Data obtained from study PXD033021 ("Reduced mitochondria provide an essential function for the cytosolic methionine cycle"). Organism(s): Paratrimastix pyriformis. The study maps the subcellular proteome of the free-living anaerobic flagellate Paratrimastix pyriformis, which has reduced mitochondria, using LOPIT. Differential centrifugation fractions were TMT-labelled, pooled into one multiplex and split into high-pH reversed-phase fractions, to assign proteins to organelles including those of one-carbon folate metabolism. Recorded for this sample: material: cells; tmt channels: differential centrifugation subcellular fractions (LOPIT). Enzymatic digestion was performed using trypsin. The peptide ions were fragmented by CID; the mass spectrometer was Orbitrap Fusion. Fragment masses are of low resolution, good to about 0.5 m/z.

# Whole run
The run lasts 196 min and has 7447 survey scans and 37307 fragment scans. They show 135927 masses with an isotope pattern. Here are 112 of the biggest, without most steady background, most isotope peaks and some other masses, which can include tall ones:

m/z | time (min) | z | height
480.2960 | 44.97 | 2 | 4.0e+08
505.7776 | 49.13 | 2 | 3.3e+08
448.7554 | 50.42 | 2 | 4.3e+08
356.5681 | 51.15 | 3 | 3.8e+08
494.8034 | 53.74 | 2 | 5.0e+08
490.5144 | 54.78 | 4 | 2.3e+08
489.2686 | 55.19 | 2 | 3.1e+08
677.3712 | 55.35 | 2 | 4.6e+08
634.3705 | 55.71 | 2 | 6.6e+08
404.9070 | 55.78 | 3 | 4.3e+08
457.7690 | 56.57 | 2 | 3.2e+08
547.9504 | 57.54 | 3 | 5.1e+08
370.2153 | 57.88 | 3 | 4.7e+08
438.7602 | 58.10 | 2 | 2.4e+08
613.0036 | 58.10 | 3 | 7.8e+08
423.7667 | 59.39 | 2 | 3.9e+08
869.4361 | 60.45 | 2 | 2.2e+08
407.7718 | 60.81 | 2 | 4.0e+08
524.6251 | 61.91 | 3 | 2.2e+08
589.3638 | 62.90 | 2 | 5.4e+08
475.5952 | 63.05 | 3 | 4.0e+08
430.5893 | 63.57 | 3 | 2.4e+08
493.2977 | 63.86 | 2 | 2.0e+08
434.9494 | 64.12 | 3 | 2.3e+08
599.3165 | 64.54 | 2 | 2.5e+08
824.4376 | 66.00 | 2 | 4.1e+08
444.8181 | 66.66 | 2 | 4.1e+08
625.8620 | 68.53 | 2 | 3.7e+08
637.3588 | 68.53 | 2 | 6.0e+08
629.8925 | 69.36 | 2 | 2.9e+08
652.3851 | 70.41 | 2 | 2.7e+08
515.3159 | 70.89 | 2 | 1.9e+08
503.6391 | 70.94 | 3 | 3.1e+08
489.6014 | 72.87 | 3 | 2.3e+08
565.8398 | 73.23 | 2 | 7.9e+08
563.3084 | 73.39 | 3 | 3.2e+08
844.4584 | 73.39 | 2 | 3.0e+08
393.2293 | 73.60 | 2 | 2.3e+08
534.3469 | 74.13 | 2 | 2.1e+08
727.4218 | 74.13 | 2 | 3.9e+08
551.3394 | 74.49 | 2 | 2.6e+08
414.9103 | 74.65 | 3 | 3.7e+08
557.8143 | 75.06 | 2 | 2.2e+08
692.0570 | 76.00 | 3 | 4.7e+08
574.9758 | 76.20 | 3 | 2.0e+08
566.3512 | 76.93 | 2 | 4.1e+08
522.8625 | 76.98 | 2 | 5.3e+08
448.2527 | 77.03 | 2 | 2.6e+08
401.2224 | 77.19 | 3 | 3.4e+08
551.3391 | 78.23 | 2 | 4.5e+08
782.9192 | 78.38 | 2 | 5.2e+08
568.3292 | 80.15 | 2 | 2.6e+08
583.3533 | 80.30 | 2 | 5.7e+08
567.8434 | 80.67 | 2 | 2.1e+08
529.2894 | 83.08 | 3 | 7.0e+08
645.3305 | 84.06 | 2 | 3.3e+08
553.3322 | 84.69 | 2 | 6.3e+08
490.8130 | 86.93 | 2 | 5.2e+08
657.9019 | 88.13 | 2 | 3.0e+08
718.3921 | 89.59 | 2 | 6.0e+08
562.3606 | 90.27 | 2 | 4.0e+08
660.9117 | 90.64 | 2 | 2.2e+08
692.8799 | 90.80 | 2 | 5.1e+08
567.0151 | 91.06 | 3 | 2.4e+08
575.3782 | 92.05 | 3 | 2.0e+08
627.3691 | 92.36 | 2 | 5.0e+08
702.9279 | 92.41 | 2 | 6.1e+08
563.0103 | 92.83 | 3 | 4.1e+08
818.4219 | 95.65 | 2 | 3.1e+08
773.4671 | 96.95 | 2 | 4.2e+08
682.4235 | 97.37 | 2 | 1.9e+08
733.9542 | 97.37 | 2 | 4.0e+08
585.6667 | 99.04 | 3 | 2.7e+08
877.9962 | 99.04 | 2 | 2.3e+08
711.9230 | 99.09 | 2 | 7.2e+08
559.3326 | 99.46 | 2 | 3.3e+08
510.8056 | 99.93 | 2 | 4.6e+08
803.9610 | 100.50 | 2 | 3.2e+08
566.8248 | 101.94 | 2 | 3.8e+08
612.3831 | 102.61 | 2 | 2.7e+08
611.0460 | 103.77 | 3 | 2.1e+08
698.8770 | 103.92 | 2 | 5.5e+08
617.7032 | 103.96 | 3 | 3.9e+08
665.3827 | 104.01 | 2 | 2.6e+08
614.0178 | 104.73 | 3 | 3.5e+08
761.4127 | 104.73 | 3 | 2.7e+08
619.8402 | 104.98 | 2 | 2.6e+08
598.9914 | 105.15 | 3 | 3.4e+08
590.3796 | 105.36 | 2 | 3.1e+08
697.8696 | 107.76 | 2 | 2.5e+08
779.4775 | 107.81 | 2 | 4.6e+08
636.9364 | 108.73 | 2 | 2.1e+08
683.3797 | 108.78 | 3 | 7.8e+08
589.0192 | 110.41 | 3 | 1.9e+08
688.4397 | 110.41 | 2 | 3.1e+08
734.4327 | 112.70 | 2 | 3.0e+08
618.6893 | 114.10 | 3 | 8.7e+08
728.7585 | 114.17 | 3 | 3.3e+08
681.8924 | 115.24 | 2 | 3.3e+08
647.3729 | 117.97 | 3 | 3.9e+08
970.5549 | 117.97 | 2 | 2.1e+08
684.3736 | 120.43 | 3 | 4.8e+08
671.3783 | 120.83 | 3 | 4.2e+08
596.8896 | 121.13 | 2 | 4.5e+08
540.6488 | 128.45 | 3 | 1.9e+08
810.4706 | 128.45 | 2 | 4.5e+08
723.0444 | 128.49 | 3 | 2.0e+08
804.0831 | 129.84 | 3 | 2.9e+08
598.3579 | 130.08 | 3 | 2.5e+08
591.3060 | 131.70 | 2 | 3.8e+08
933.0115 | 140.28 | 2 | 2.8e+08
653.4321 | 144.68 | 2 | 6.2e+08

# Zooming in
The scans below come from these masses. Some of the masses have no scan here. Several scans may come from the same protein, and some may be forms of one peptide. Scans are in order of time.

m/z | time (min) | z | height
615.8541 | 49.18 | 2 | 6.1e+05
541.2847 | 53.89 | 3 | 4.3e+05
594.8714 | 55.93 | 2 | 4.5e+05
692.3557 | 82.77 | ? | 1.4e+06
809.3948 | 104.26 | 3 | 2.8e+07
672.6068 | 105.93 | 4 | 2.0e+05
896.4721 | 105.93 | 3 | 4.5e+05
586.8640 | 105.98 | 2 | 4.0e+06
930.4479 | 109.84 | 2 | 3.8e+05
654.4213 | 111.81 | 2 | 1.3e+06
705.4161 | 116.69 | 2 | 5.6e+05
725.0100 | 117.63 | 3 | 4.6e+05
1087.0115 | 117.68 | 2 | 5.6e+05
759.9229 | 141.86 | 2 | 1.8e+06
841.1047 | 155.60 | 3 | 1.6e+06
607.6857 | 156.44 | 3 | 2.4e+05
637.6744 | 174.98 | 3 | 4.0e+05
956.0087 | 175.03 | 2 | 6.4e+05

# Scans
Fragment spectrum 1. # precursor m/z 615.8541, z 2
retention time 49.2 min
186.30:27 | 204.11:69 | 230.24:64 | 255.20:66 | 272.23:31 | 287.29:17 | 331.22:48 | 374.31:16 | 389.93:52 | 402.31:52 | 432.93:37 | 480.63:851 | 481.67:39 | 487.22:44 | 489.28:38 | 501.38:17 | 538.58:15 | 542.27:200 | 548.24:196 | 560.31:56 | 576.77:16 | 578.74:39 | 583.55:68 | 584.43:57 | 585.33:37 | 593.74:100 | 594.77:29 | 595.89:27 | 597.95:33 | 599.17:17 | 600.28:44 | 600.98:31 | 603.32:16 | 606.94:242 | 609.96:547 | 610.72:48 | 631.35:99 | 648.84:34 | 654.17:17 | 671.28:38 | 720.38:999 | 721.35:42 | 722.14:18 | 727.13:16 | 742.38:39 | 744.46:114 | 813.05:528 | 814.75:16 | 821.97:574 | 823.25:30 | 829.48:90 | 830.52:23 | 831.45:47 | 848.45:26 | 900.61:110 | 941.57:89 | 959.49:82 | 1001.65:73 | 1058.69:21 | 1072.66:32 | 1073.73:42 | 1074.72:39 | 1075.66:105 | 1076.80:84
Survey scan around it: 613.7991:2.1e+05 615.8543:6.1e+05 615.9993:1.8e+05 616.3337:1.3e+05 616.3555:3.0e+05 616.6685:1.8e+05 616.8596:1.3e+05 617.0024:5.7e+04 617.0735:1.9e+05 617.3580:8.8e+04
Sequence: (+229.16)-TASAALSQPR
ID confidence: 0.99
Source protein: Vacuolar protein sorting-associated protein 13a (PAPYR_9288, A0ABQ8UEC9)
Fragment matches: 255.20 y2-NH3, 272.23 y2, 331.22 b1, 374.31 a2, 402.31 b2, 487.22 y4, 489.28 b3, 542.27 b4-H2O, 560.31 b4, 600.28 y5, 606.94 p-H2O^2, 631.35 b5, 742.38 y7, 744.46 b6, 829.48 y8, 830.52 y8 M+1, 831.45 b7, 900.61 y9, 941.57 b8-H2O, 959.49 b8

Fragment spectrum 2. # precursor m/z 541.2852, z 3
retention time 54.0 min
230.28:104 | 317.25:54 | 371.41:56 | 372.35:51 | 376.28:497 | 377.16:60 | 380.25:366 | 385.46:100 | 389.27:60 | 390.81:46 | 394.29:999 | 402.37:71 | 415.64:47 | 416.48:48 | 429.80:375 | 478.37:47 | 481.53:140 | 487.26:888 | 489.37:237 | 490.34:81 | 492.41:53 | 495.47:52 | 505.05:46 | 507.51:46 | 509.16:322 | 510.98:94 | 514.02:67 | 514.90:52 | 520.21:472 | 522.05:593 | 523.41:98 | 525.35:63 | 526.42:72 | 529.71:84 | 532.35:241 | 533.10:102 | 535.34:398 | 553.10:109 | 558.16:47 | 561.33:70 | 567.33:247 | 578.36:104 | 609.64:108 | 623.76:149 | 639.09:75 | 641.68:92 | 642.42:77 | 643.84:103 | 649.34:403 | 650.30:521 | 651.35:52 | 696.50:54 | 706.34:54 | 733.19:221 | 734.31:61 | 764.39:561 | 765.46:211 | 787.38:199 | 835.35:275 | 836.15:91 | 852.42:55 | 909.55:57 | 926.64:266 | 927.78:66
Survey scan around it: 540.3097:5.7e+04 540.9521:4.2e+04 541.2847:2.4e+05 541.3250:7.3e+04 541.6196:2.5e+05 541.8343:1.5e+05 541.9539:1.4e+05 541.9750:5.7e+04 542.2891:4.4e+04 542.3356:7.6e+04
Sequence: (+229.16)-YEQHADC(+57.02)LK(+229.16)
ID confidence: 0.99
Source protein: HTH La-type RNA-binding domain-containing protein (PAPYR_7449, A0ABQ8UK57)
Fragment matches: 376.28 y1, 377.16 y1 M+1, 394.29 b4^2, 429.80 b5^2, 487.26 b6^2 or y6^2, 489.37 y2, 490.34 y2 M+1, 535.34 p-H2O^3, 567.33 b7^2, 623.76 b8^2, 649.34 y3, 650.30 b3, 651.35 b3 M+1, 764.39 y4, 765.46 y4 M+1, 787.38 b4, 835.35 y5, 836.15 y5 M+1

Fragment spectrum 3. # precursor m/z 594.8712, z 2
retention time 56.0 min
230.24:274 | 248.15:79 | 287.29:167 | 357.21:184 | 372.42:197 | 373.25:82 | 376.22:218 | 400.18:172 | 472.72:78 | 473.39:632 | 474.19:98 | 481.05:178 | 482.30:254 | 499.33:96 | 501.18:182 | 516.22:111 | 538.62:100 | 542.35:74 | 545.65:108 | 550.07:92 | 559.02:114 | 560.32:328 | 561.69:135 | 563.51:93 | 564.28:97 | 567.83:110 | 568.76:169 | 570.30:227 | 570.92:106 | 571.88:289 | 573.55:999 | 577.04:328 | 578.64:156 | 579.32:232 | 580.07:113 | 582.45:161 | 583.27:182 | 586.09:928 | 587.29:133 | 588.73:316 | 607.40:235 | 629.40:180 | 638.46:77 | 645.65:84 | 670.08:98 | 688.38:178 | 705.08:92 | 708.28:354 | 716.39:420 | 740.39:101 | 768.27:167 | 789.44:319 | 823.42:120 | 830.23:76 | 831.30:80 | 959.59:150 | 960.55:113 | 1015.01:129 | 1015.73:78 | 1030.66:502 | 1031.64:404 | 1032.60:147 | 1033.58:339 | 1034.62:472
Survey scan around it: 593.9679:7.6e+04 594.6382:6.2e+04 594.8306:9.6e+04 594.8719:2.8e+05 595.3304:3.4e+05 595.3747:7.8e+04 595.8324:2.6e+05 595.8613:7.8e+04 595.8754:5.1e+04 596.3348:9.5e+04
Sequence: (+229.16)-GLTQSPK(+229.16)
ID confidence: 0.99
Source protein: Vacuolar protein sorting-associated protein 13a (PAPYR_9288, A0ABQ8UEC9)
Fragment matches: 287.29 b1, 376.22 y1, 400.18 b2, 473.39 y2 or a3, 501.18 b3, 542.35 y3-H2O, 560.32 y3, 586.09 p-H2O^2, 629.40 b4, 688.38 y4, 716.39 b5, 789.44 y5

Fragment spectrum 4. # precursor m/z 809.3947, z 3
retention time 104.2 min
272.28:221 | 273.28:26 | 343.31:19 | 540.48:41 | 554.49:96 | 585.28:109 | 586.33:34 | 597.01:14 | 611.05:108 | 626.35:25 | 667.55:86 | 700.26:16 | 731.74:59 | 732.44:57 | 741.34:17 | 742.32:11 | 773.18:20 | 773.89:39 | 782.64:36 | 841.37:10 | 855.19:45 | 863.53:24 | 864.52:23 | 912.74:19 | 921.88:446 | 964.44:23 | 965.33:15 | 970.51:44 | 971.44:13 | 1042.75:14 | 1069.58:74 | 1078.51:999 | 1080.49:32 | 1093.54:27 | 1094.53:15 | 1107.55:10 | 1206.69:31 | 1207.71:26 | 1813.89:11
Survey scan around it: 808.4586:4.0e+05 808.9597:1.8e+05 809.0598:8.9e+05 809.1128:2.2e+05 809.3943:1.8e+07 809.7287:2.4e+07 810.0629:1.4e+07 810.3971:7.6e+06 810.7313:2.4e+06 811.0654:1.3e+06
Sequence: (+229.16)-LPADDNDHLLETYDPTDPR
ID confidence: 0.99
Source protein: Long chain acyl-CoA synthetase 7 (PAPYR_5786, A0ABQ8UL13)
Fragment matches: 272.28 y2, 343.31 b1, 554.49 b8^2, 585.28 y5, 586.33 y5 M+1, 611.05 b9^2, 626.35 b4, 667.55 b10^2, 731.74 b11^2, 741.34 b5, 742.32 b5 M+1, 782.64 b12^2, 863.53 y7, 921.88 b14^2, 964.44 y8, 965.33 y8 M+1, 970.51 b7, 971.44 b7 M+1, 1093.54 y9, 1094.53 y9 M+1, 1107.55 b8, 1206.69 y10, 1207.71 y10 M+1

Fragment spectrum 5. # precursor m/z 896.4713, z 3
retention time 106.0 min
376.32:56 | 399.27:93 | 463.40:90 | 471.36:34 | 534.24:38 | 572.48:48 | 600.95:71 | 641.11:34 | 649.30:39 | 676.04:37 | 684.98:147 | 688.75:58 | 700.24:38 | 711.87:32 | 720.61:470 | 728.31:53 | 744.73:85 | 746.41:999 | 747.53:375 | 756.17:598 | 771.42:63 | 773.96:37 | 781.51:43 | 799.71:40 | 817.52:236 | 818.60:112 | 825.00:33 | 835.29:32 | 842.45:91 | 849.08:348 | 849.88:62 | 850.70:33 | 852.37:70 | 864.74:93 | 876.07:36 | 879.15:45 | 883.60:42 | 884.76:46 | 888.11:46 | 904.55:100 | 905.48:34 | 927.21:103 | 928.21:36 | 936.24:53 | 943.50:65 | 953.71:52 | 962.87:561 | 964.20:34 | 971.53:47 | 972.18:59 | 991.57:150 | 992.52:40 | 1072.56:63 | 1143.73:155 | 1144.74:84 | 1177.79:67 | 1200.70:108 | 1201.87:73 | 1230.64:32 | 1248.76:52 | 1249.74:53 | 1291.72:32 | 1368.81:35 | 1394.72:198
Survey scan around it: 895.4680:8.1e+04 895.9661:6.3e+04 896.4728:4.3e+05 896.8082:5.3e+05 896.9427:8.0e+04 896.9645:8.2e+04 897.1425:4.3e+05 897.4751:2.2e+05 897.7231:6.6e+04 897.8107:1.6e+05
Sequence: (+229.16)-VAAASAAATEAGPAAAWSSAPDASK(+229.16)
ID confidence: 0.99
Source protein: Vacuolar protein sorting-associated protein 13a (PAPYR_9288, A0ABQ8UEC9)
Fragment matches: 376.32 y1, 463.40 y2, 471.36 b3, 600.95 b12^2, 684.98 b14^2, 720.61 b15^2, 744.73 y13^2, 746.41 y5, 747.53 y5 M+1, 756.17 b16^2, 771.42 b7, 817.52 y6, 818.60 y6 M+1, 842.45 b8, 849.08 b17^2, 883.60 b18-H2O^2, 904.55 y7, 905.48 y7 M+1, 927.21 b19-H2O^2, 943.50 b9, 962.87 b20-H2O^2, 971.53 b20^2, 991.57 y8, 992.52 y8 M+1, 1072.56 b10, 1143.73 b11, 1177.79 y9, 1200.70 b12, 1201.87 b12 M+1, 1230.64 y10-H2O, 1248.76 y10, 1368.81 b14

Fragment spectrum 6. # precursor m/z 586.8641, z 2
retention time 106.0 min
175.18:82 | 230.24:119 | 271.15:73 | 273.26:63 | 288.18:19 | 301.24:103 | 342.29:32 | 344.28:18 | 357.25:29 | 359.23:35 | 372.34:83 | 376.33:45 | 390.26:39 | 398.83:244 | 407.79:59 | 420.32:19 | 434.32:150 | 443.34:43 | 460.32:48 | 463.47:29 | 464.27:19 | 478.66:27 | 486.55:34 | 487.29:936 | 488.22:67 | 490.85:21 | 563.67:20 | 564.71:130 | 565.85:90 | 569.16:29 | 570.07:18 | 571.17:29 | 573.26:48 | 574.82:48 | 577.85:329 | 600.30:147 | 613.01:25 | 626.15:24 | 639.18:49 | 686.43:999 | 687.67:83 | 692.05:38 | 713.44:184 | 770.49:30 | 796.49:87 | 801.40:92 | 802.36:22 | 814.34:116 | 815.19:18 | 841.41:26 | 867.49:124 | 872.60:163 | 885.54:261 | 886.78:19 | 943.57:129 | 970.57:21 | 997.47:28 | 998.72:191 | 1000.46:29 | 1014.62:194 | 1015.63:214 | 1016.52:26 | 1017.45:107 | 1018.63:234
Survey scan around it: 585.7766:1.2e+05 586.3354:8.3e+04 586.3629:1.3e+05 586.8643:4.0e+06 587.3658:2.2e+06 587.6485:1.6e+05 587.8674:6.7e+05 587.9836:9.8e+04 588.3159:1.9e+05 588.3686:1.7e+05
Sequence: (+229.16)-AADLLTAIR
ID confidence: 0.99
Source protein: Uncharacterized protein (PAPYR_3561, A0ABQ8UR42)
Fragment matches: 175.18 y1, 271.15 y2-NH3, 273.26 a1, 288.18 y2, 301.24 b1, 342.29 y3-NH3, 344.28 a2, 359.23 y3, 372.34 b2, 443.34 y4-NH3, 460.32 y4, 487.29 b3, 488.22 b3 M+1, 573.26 y5, 577.85 p-H2O^2, 600.30 b4, 686.43 y6, 713.44 b5, 796.49 b6-H2O, 801.40 y7, 802.36 y7 M+1, 814.34 b6, 815.19 b6 M+1, 867.49 b7-H2O, 872.60 y8, 885.54 b7, 970.57 a8, 998.72 b8

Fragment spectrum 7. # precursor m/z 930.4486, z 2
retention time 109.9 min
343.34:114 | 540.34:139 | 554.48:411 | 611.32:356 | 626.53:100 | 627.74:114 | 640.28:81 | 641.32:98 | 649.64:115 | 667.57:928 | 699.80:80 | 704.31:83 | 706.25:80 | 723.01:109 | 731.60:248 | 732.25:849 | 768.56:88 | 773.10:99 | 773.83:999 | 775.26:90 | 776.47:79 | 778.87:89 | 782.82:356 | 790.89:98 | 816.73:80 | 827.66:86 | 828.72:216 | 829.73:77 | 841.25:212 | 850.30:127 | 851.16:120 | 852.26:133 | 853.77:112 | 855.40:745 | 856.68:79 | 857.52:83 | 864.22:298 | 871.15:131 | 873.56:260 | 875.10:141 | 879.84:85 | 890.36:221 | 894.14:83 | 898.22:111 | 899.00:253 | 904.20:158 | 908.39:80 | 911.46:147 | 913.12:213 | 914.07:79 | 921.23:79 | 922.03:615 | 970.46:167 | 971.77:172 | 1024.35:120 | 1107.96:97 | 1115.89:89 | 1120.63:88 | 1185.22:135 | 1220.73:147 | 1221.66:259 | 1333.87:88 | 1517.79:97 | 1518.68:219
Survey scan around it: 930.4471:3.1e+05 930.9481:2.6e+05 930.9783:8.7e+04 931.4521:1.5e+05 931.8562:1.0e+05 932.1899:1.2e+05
Relative to scan 4, the neutral mass is about 566.28 Da lighter. The peaks in common include that scan's b1, b4, b7, b8^2, b10^2 and b12^2. Shifted by that mass: scan 4's y10 to 640.28 (y5 here).
Sequence: (+229.16)-LPADDNDHLLETYD
ID confidence: 0.99
Source protein: Long chain acyl-CoA synthetase 7 (PAPYR_5786, A0ABQ8UL13)
Fragment matches: 343.34 b1, 554.48 b8^2, 626.53 b4, 640.28 y5, 667.57 b10^2, 732.25 b11^2, 782.82 b12^2, 855.40 b6, 890.36 y7, 921.23 p-H2O^2, 970.46 b7, 1220.73 b9, 1333.87 b10, 1517.79 y13

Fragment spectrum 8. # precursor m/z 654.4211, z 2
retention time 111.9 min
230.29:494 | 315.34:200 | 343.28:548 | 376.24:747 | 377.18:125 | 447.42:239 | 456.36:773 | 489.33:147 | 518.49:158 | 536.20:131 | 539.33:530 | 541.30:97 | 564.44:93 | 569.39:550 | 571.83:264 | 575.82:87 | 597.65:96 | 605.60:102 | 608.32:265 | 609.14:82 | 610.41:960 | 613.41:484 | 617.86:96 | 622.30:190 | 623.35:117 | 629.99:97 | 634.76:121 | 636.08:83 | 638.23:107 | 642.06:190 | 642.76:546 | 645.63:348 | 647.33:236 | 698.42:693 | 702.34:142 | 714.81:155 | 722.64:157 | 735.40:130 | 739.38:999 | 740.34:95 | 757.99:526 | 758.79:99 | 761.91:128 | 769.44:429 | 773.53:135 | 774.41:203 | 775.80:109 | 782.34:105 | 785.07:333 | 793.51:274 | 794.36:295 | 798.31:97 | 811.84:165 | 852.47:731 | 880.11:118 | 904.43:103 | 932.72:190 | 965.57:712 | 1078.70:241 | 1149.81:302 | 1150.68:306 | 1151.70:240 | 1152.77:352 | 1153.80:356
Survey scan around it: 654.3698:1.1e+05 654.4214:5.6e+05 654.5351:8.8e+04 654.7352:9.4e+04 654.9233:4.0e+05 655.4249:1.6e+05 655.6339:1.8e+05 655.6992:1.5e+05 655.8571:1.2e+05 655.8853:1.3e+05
Sequence: (+229.16)-LLLEAYK(+229.16)
ID confidence: 0.99
Source protein: Vacuolar protein sorting-associated protein 13a (PAPYR_9288, A0ABQ8UEC9)
Fragment matches: 315.34 a1, 343.28 b1, 376.24 y1, 377.18 y1 M+1, 456.36 b2, 539.33 y2, 569.39 b3, 610.41 y3, 645.63 p-H2O^2, 698.42 b4, 739.38 y4, 740.34 y4 M+1, 769.44 b5, 852.47 y5, 965.57 y6

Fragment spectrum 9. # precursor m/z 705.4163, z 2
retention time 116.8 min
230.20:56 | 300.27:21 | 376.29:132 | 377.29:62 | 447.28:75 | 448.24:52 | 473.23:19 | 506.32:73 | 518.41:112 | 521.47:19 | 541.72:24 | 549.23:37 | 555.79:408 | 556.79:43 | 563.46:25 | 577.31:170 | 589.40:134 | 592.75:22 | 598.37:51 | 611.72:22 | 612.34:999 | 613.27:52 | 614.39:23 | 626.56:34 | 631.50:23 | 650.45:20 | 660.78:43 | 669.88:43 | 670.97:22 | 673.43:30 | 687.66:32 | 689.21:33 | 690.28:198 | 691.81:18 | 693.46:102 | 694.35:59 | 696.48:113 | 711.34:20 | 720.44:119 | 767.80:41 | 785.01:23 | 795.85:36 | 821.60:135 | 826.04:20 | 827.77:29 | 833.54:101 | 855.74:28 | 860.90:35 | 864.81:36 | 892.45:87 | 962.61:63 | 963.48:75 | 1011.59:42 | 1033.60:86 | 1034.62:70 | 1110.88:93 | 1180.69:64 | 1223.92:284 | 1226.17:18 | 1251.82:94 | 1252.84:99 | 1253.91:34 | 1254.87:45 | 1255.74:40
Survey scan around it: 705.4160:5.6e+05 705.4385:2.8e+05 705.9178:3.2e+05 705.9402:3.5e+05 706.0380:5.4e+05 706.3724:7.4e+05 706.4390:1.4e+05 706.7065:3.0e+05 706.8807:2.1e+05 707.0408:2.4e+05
Sequence: (+229.16)-FAELMAAAK(+229.16)
ID confidence: 0.99
Source protein: Kinesin motor domain (PAPYR_3296, A0ABQ8UN92)
Fragment matches: 376.29 y1, 377.29 b1, 447.28 y2, 448.24 b2, 518.41 y3, 577.31 b3, 589.40 y4, 690.28 b4, 696.48 p-H2O^2, 720.44 y5, 821.60 b5, 833.54 y6, 892.45 b6, 962.61 y7, 963.48 b7, 1033.60 y8, 1034.62 b8

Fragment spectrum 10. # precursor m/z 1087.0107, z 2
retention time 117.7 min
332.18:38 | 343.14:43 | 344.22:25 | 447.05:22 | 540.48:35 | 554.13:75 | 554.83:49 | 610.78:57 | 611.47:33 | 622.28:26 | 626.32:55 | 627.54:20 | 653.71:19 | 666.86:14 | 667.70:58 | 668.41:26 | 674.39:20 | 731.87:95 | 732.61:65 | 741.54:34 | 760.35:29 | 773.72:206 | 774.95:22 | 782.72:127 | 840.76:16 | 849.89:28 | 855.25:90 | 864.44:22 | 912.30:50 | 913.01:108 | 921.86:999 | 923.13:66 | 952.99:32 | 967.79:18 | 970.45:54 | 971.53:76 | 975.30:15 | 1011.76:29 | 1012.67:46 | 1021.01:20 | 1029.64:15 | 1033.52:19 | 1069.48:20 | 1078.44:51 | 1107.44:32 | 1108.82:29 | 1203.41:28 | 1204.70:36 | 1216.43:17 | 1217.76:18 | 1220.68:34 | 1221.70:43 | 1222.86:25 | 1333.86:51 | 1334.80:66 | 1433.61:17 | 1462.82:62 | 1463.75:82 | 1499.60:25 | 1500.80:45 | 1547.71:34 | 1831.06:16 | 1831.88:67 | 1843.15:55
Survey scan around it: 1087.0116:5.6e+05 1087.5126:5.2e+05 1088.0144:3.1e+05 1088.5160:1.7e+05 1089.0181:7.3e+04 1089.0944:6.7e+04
Relative to scan 4, the neutral mass is about 253.16 Da lighter. The peaks in common include that scan's b1, b4, b5, b7, b8, b11^2, b12^2 and b14^2. Shifted by that mass: scan 4's y5 to 332.18 (y3 here).
Sequence: (+229.16)-LPADDNDHLLETYDPTD
ID confidence: 0.99
Source protein: Long chain acyl-CoA synthetase 7 (PAPYR_5786, A0ABQ8UL13)
Fragment matches: 332.18 y3, 343.14 b1, 447.05 y4, 626.32 b4, 731.87 b11^2, 741.54 b5, 782.72 b12^2, 855.25 b6, 921.86 b14^2, 970.45 b7, 1107.44 b8, 1220.68 b9, 1333.86 b10, 1462.82 b11, 1547.71 y13

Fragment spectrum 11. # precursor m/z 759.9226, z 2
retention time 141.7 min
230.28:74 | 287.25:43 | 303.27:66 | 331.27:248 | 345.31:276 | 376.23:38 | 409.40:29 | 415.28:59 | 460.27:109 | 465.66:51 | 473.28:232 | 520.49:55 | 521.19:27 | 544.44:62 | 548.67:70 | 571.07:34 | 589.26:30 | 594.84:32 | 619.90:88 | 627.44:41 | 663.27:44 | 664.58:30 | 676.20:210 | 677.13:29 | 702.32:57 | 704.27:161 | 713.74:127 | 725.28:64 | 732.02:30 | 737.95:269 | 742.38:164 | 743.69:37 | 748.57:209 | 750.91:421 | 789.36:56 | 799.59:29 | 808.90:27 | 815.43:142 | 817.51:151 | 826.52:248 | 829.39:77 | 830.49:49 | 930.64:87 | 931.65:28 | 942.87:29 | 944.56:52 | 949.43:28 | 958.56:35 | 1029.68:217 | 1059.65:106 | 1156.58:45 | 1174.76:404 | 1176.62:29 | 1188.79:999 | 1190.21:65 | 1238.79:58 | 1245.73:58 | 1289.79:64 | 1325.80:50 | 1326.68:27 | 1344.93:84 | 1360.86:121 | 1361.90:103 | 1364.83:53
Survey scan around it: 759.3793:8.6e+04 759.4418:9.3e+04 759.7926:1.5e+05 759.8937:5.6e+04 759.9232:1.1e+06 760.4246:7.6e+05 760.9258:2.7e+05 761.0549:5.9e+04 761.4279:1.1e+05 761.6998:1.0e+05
Sequence: (+229.16)-TPFELIEDAVR
ID confidence: 0.99
Source protein: Long chain acyl-CoA synthetase 7 (PAPYR_5786, A0ABQ8UL13)
Fragment matches: 303.27 a1, 331.27 b1, 345.31 y3, 460.27 y4, 589.26 y5, 594.84 y10^2, 704.27 b4, 750.91 p-H2O^2, 799.59 b5-H2O, 815.43 y7, 817.51 b5, 930.64 b6, 931.65 b6 M+1, 944.56 y8, 1059.65 b7, 1156.58 b8-H2O, 1174.76 b8, 1188.79 y10, 1245.73 b9, 1344.93 b10

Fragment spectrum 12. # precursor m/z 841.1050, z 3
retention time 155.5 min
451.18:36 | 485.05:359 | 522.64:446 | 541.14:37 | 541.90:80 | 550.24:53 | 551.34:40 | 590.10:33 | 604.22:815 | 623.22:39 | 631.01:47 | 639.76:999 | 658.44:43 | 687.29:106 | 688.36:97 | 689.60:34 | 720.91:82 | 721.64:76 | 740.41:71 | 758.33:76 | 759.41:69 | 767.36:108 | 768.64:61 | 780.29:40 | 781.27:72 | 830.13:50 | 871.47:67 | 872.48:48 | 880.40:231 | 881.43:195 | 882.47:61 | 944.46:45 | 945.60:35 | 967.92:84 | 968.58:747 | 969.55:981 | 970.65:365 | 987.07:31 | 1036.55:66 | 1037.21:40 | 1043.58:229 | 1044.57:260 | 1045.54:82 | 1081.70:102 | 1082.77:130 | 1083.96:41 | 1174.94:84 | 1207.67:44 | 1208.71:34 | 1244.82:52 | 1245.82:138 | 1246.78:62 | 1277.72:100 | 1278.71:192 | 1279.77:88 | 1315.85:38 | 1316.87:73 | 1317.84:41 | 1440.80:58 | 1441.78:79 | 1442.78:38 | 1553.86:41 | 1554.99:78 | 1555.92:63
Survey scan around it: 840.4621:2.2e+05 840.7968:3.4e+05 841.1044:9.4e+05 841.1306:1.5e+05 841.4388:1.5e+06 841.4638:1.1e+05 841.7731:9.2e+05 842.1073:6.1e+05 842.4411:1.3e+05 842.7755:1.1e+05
Sequence: (+229.16)-FSSTDIYYAYLPLAHVFER
ID confidence: 0.99
Source protein: Long chain acyl-CoA synthetase 7 (PAPYR_5786, A0ABQ8UL13)
Fragment matches: 451.18 y3, 485.05 y8^2, 522.64 b7^2, 550.24 y4, 623.22 y10^2, 639.76 b9^2, 658.44 y11^2, 687.29 y5, 720.91 b10^2, 758.33 y6, 767.36 b5, 871.47 y7, 872.48 y7 M+1, 880.40 b6, 968.58 y8, 1043.58 b7, 1081.70 y9, 1244.82 y10, 1277.72 b9, 1315.85 y11, 1440.80 b10, 1553.86 b11

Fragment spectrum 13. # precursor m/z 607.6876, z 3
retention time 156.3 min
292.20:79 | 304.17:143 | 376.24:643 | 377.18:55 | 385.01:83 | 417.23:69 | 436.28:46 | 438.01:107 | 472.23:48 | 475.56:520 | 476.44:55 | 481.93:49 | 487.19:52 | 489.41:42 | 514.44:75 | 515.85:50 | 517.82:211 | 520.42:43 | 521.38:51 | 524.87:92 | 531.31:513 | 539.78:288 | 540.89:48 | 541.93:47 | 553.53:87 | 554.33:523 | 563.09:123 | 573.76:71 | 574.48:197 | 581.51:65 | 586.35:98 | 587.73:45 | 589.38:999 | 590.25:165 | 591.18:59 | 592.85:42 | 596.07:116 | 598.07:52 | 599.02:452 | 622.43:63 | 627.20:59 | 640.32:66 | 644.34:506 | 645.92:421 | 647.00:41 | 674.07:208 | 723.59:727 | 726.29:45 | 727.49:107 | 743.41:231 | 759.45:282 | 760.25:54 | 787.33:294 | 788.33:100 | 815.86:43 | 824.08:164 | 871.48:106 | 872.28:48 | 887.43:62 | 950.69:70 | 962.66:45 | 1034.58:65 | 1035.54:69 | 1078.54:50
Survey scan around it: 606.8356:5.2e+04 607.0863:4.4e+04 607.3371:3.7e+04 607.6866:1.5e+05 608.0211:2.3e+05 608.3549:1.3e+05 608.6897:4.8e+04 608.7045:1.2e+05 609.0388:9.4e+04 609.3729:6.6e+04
Sequence: (+229.16)-LPLSFYQVLNLER
ID confidence: 0.99
Source protein: Vacuolar protein sorting-associated protein 13a (PAPYR_9288, A0ABQ8UEC9)
Fragment matches: 304.17 y2, 417.23 y3, 436.28 y7^2, 475.56 b6^2, 517.82 y8^2, 531.31 y4, 539.78 b7^2, 589.38 b8^2, 622.43 b4-H2O, 640.32 b4, 644.34 y5, 645.92 b9^2, 743.41 y6, 759.45 b11^2 or a5, 787.33 b5, 788.33 b5 M+1, 824.08 b12^2, 871.48 y7, 1034.58 y8, 1078.54 b7

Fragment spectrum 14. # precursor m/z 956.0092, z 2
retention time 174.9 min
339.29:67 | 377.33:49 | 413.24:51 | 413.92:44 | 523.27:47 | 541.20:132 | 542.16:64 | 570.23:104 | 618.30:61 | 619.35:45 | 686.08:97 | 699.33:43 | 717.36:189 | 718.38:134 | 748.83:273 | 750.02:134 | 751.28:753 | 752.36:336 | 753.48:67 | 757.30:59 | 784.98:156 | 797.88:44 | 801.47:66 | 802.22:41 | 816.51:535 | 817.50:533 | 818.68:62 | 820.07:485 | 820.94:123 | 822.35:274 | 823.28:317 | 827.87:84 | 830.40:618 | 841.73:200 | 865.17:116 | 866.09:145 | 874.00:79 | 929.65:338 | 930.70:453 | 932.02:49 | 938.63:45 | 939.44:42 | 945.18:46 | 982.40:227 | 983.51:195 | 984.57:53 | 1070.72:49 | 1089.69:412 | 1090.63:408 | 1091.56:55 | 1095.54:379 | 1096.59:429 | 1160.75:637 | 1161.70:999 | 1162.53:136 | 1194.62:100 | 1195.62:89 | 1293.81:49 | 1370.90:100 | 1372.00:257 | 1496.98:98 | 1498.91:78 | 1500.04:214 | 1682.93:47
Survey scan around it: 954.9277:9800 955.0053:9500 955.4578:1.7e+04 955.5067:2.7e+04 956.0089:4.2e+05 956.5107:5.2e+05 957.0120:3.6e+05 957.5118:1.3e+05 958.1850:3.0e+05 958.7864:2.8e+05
Sequence: (+229.16)-FLQVVLC(+57.02)APIQC(+57.02)AY
ID confidence: 0.99
Source protein: Long chain acyl-CoA synthetase 7 (PAPYR_5786, A0ABQ8UL13)
Fragment matches: 377.33 b1, 413.24 y3, 523.27 y4-H2O, 541.20 y4, 618.30 b3, 699.33 b4-H2O, 717.36 b4, 751.28 y6, 752.36 y6 M+1, 816.51 b5, 822.35 y7, 929.65 b6, 982.40 y8, 1089.69 b7, 1095.54 y9, 1160.75 b8, 1194.62 y10, 1195.62 y10 M+1, 1293.81 y11, 1370.90 b10, 1498.91 b11

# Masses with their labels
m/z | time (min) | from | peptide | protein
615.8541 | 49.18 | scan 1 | (+229.16)-TASAALSQPR | Vacuolar protein sorting-associated protein 13a (A0ABQ8UEC9)
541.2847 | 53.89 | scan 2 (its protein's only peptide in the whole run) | (+229.16)-YEQHADC(+57.02)LK(+229.16) | HTH La-type RNA-binding domain-containing protein (A0ABQ8UK57) (rests on one peptide)
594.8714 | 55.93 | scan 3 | (+229.16)-GLTQSPK(+229.16) | Vacuolar protein sorting-associated protein 13a (A0ABQ8UEC9)
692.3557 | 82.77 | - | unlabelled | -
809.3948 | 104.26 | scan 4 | (+229.16)-LPADDNDHLLETYDPTDPR | Long chain acyl-CoA synthetase 7 (A0ABQ8UL13)
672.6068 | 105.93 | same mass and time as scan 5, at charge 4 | (+229.16)-VAAASAAATEAGPAAAWSSAPDASK(+229.16) | Vacuolar protein sorting-associated protein 13a (A0ABQ8UEC9)
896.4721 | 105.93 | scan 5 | (+229.16)-VAAASAAATEAGPAAAWSSAPDASK(+229.16) | Vacuolar protein sorting-associated protein 13a (A0ABQ8UEC9)
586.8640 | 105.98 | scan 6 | (+229.16)-AADLLTAIR | Uncharacterized protein (A0ABQ8UR42)
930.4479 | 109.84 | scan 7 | (+229.16)-LPADDNDHLLETYD | Long chain acyl-CoA synthetase 7 (A0ABQ8UL13)
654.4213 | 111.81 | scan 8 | (+229.16)-LLLEAYK(+229.16) | Vacuolar protein sorting-associated protein 13a (A0ABQ8UEC9)
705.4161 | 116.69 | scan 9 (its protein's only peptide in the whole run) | (+229.16)-FAELMAAAK(+229.16) | Kinesin motor domain (A0ABQ8UN92) (rests on one peptide)
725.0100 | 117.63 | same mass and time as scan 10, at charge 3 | (+229.16)-LPADDNDHLLETYDPTD | Long chain acyl-CoA synthetase 7 (A0ABQ8UL13)
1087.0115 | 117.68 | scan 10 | (+229.16)-LPADDNDHLLETYDPTD | Long chain acyl-CoA synthetase 7 (A0ABQ8UL13)
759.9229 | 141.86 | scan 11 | (+229.16)-TPFELIEDAVR | Long chain acyl-CoA synthetase 7 (A0ABQ8UL13)
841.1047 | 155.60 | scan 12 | (+229.16)-FSSTDIYYAYLPLAHVFER | Long chain acyl-CoA synthetase 7 (A0ABQ8UL13)
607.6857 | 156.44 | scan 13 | (+229.16)-LPLSFYQVLNLER | Vacuolar protein sorting-associated protein 13a (A0ABQ8UEC9)
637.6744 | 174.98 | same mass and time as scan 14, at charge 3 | (+229.16)-FLQVVLC(+57.02)APIQC(+57.02)AY | Long chain acyl-CoA synthetase 7 (A0ABQ8UL13)
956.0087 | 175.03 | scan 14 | (+229.16)-FLQVVLC(+57.02)APIQC(+57.02)AY | Long chain acyl-CoA synthetase 7 (A0ABQ8UL13)

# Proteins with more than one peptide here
- Scans 1, 3, 5, 8 and 13: 5 peptides of Vacuolar protein sorting-associated protein 13a (PAPYR_9288, A0ABQ8UEC9). These scans cover residues 830-854, 1327-1339, 1480-1489, 2091-2097 and 2129-2135 of its 2468 residues.
- Scans 4, 7, 10, 11, 12 and 14: 6 peptides of Long chain acyl-CoA synthetase 7 (PAPYR_5786, A0ABQ8UL13). These scans cover residues 27-37, 183-201, 290-308 and 430-443 of its 722 residues.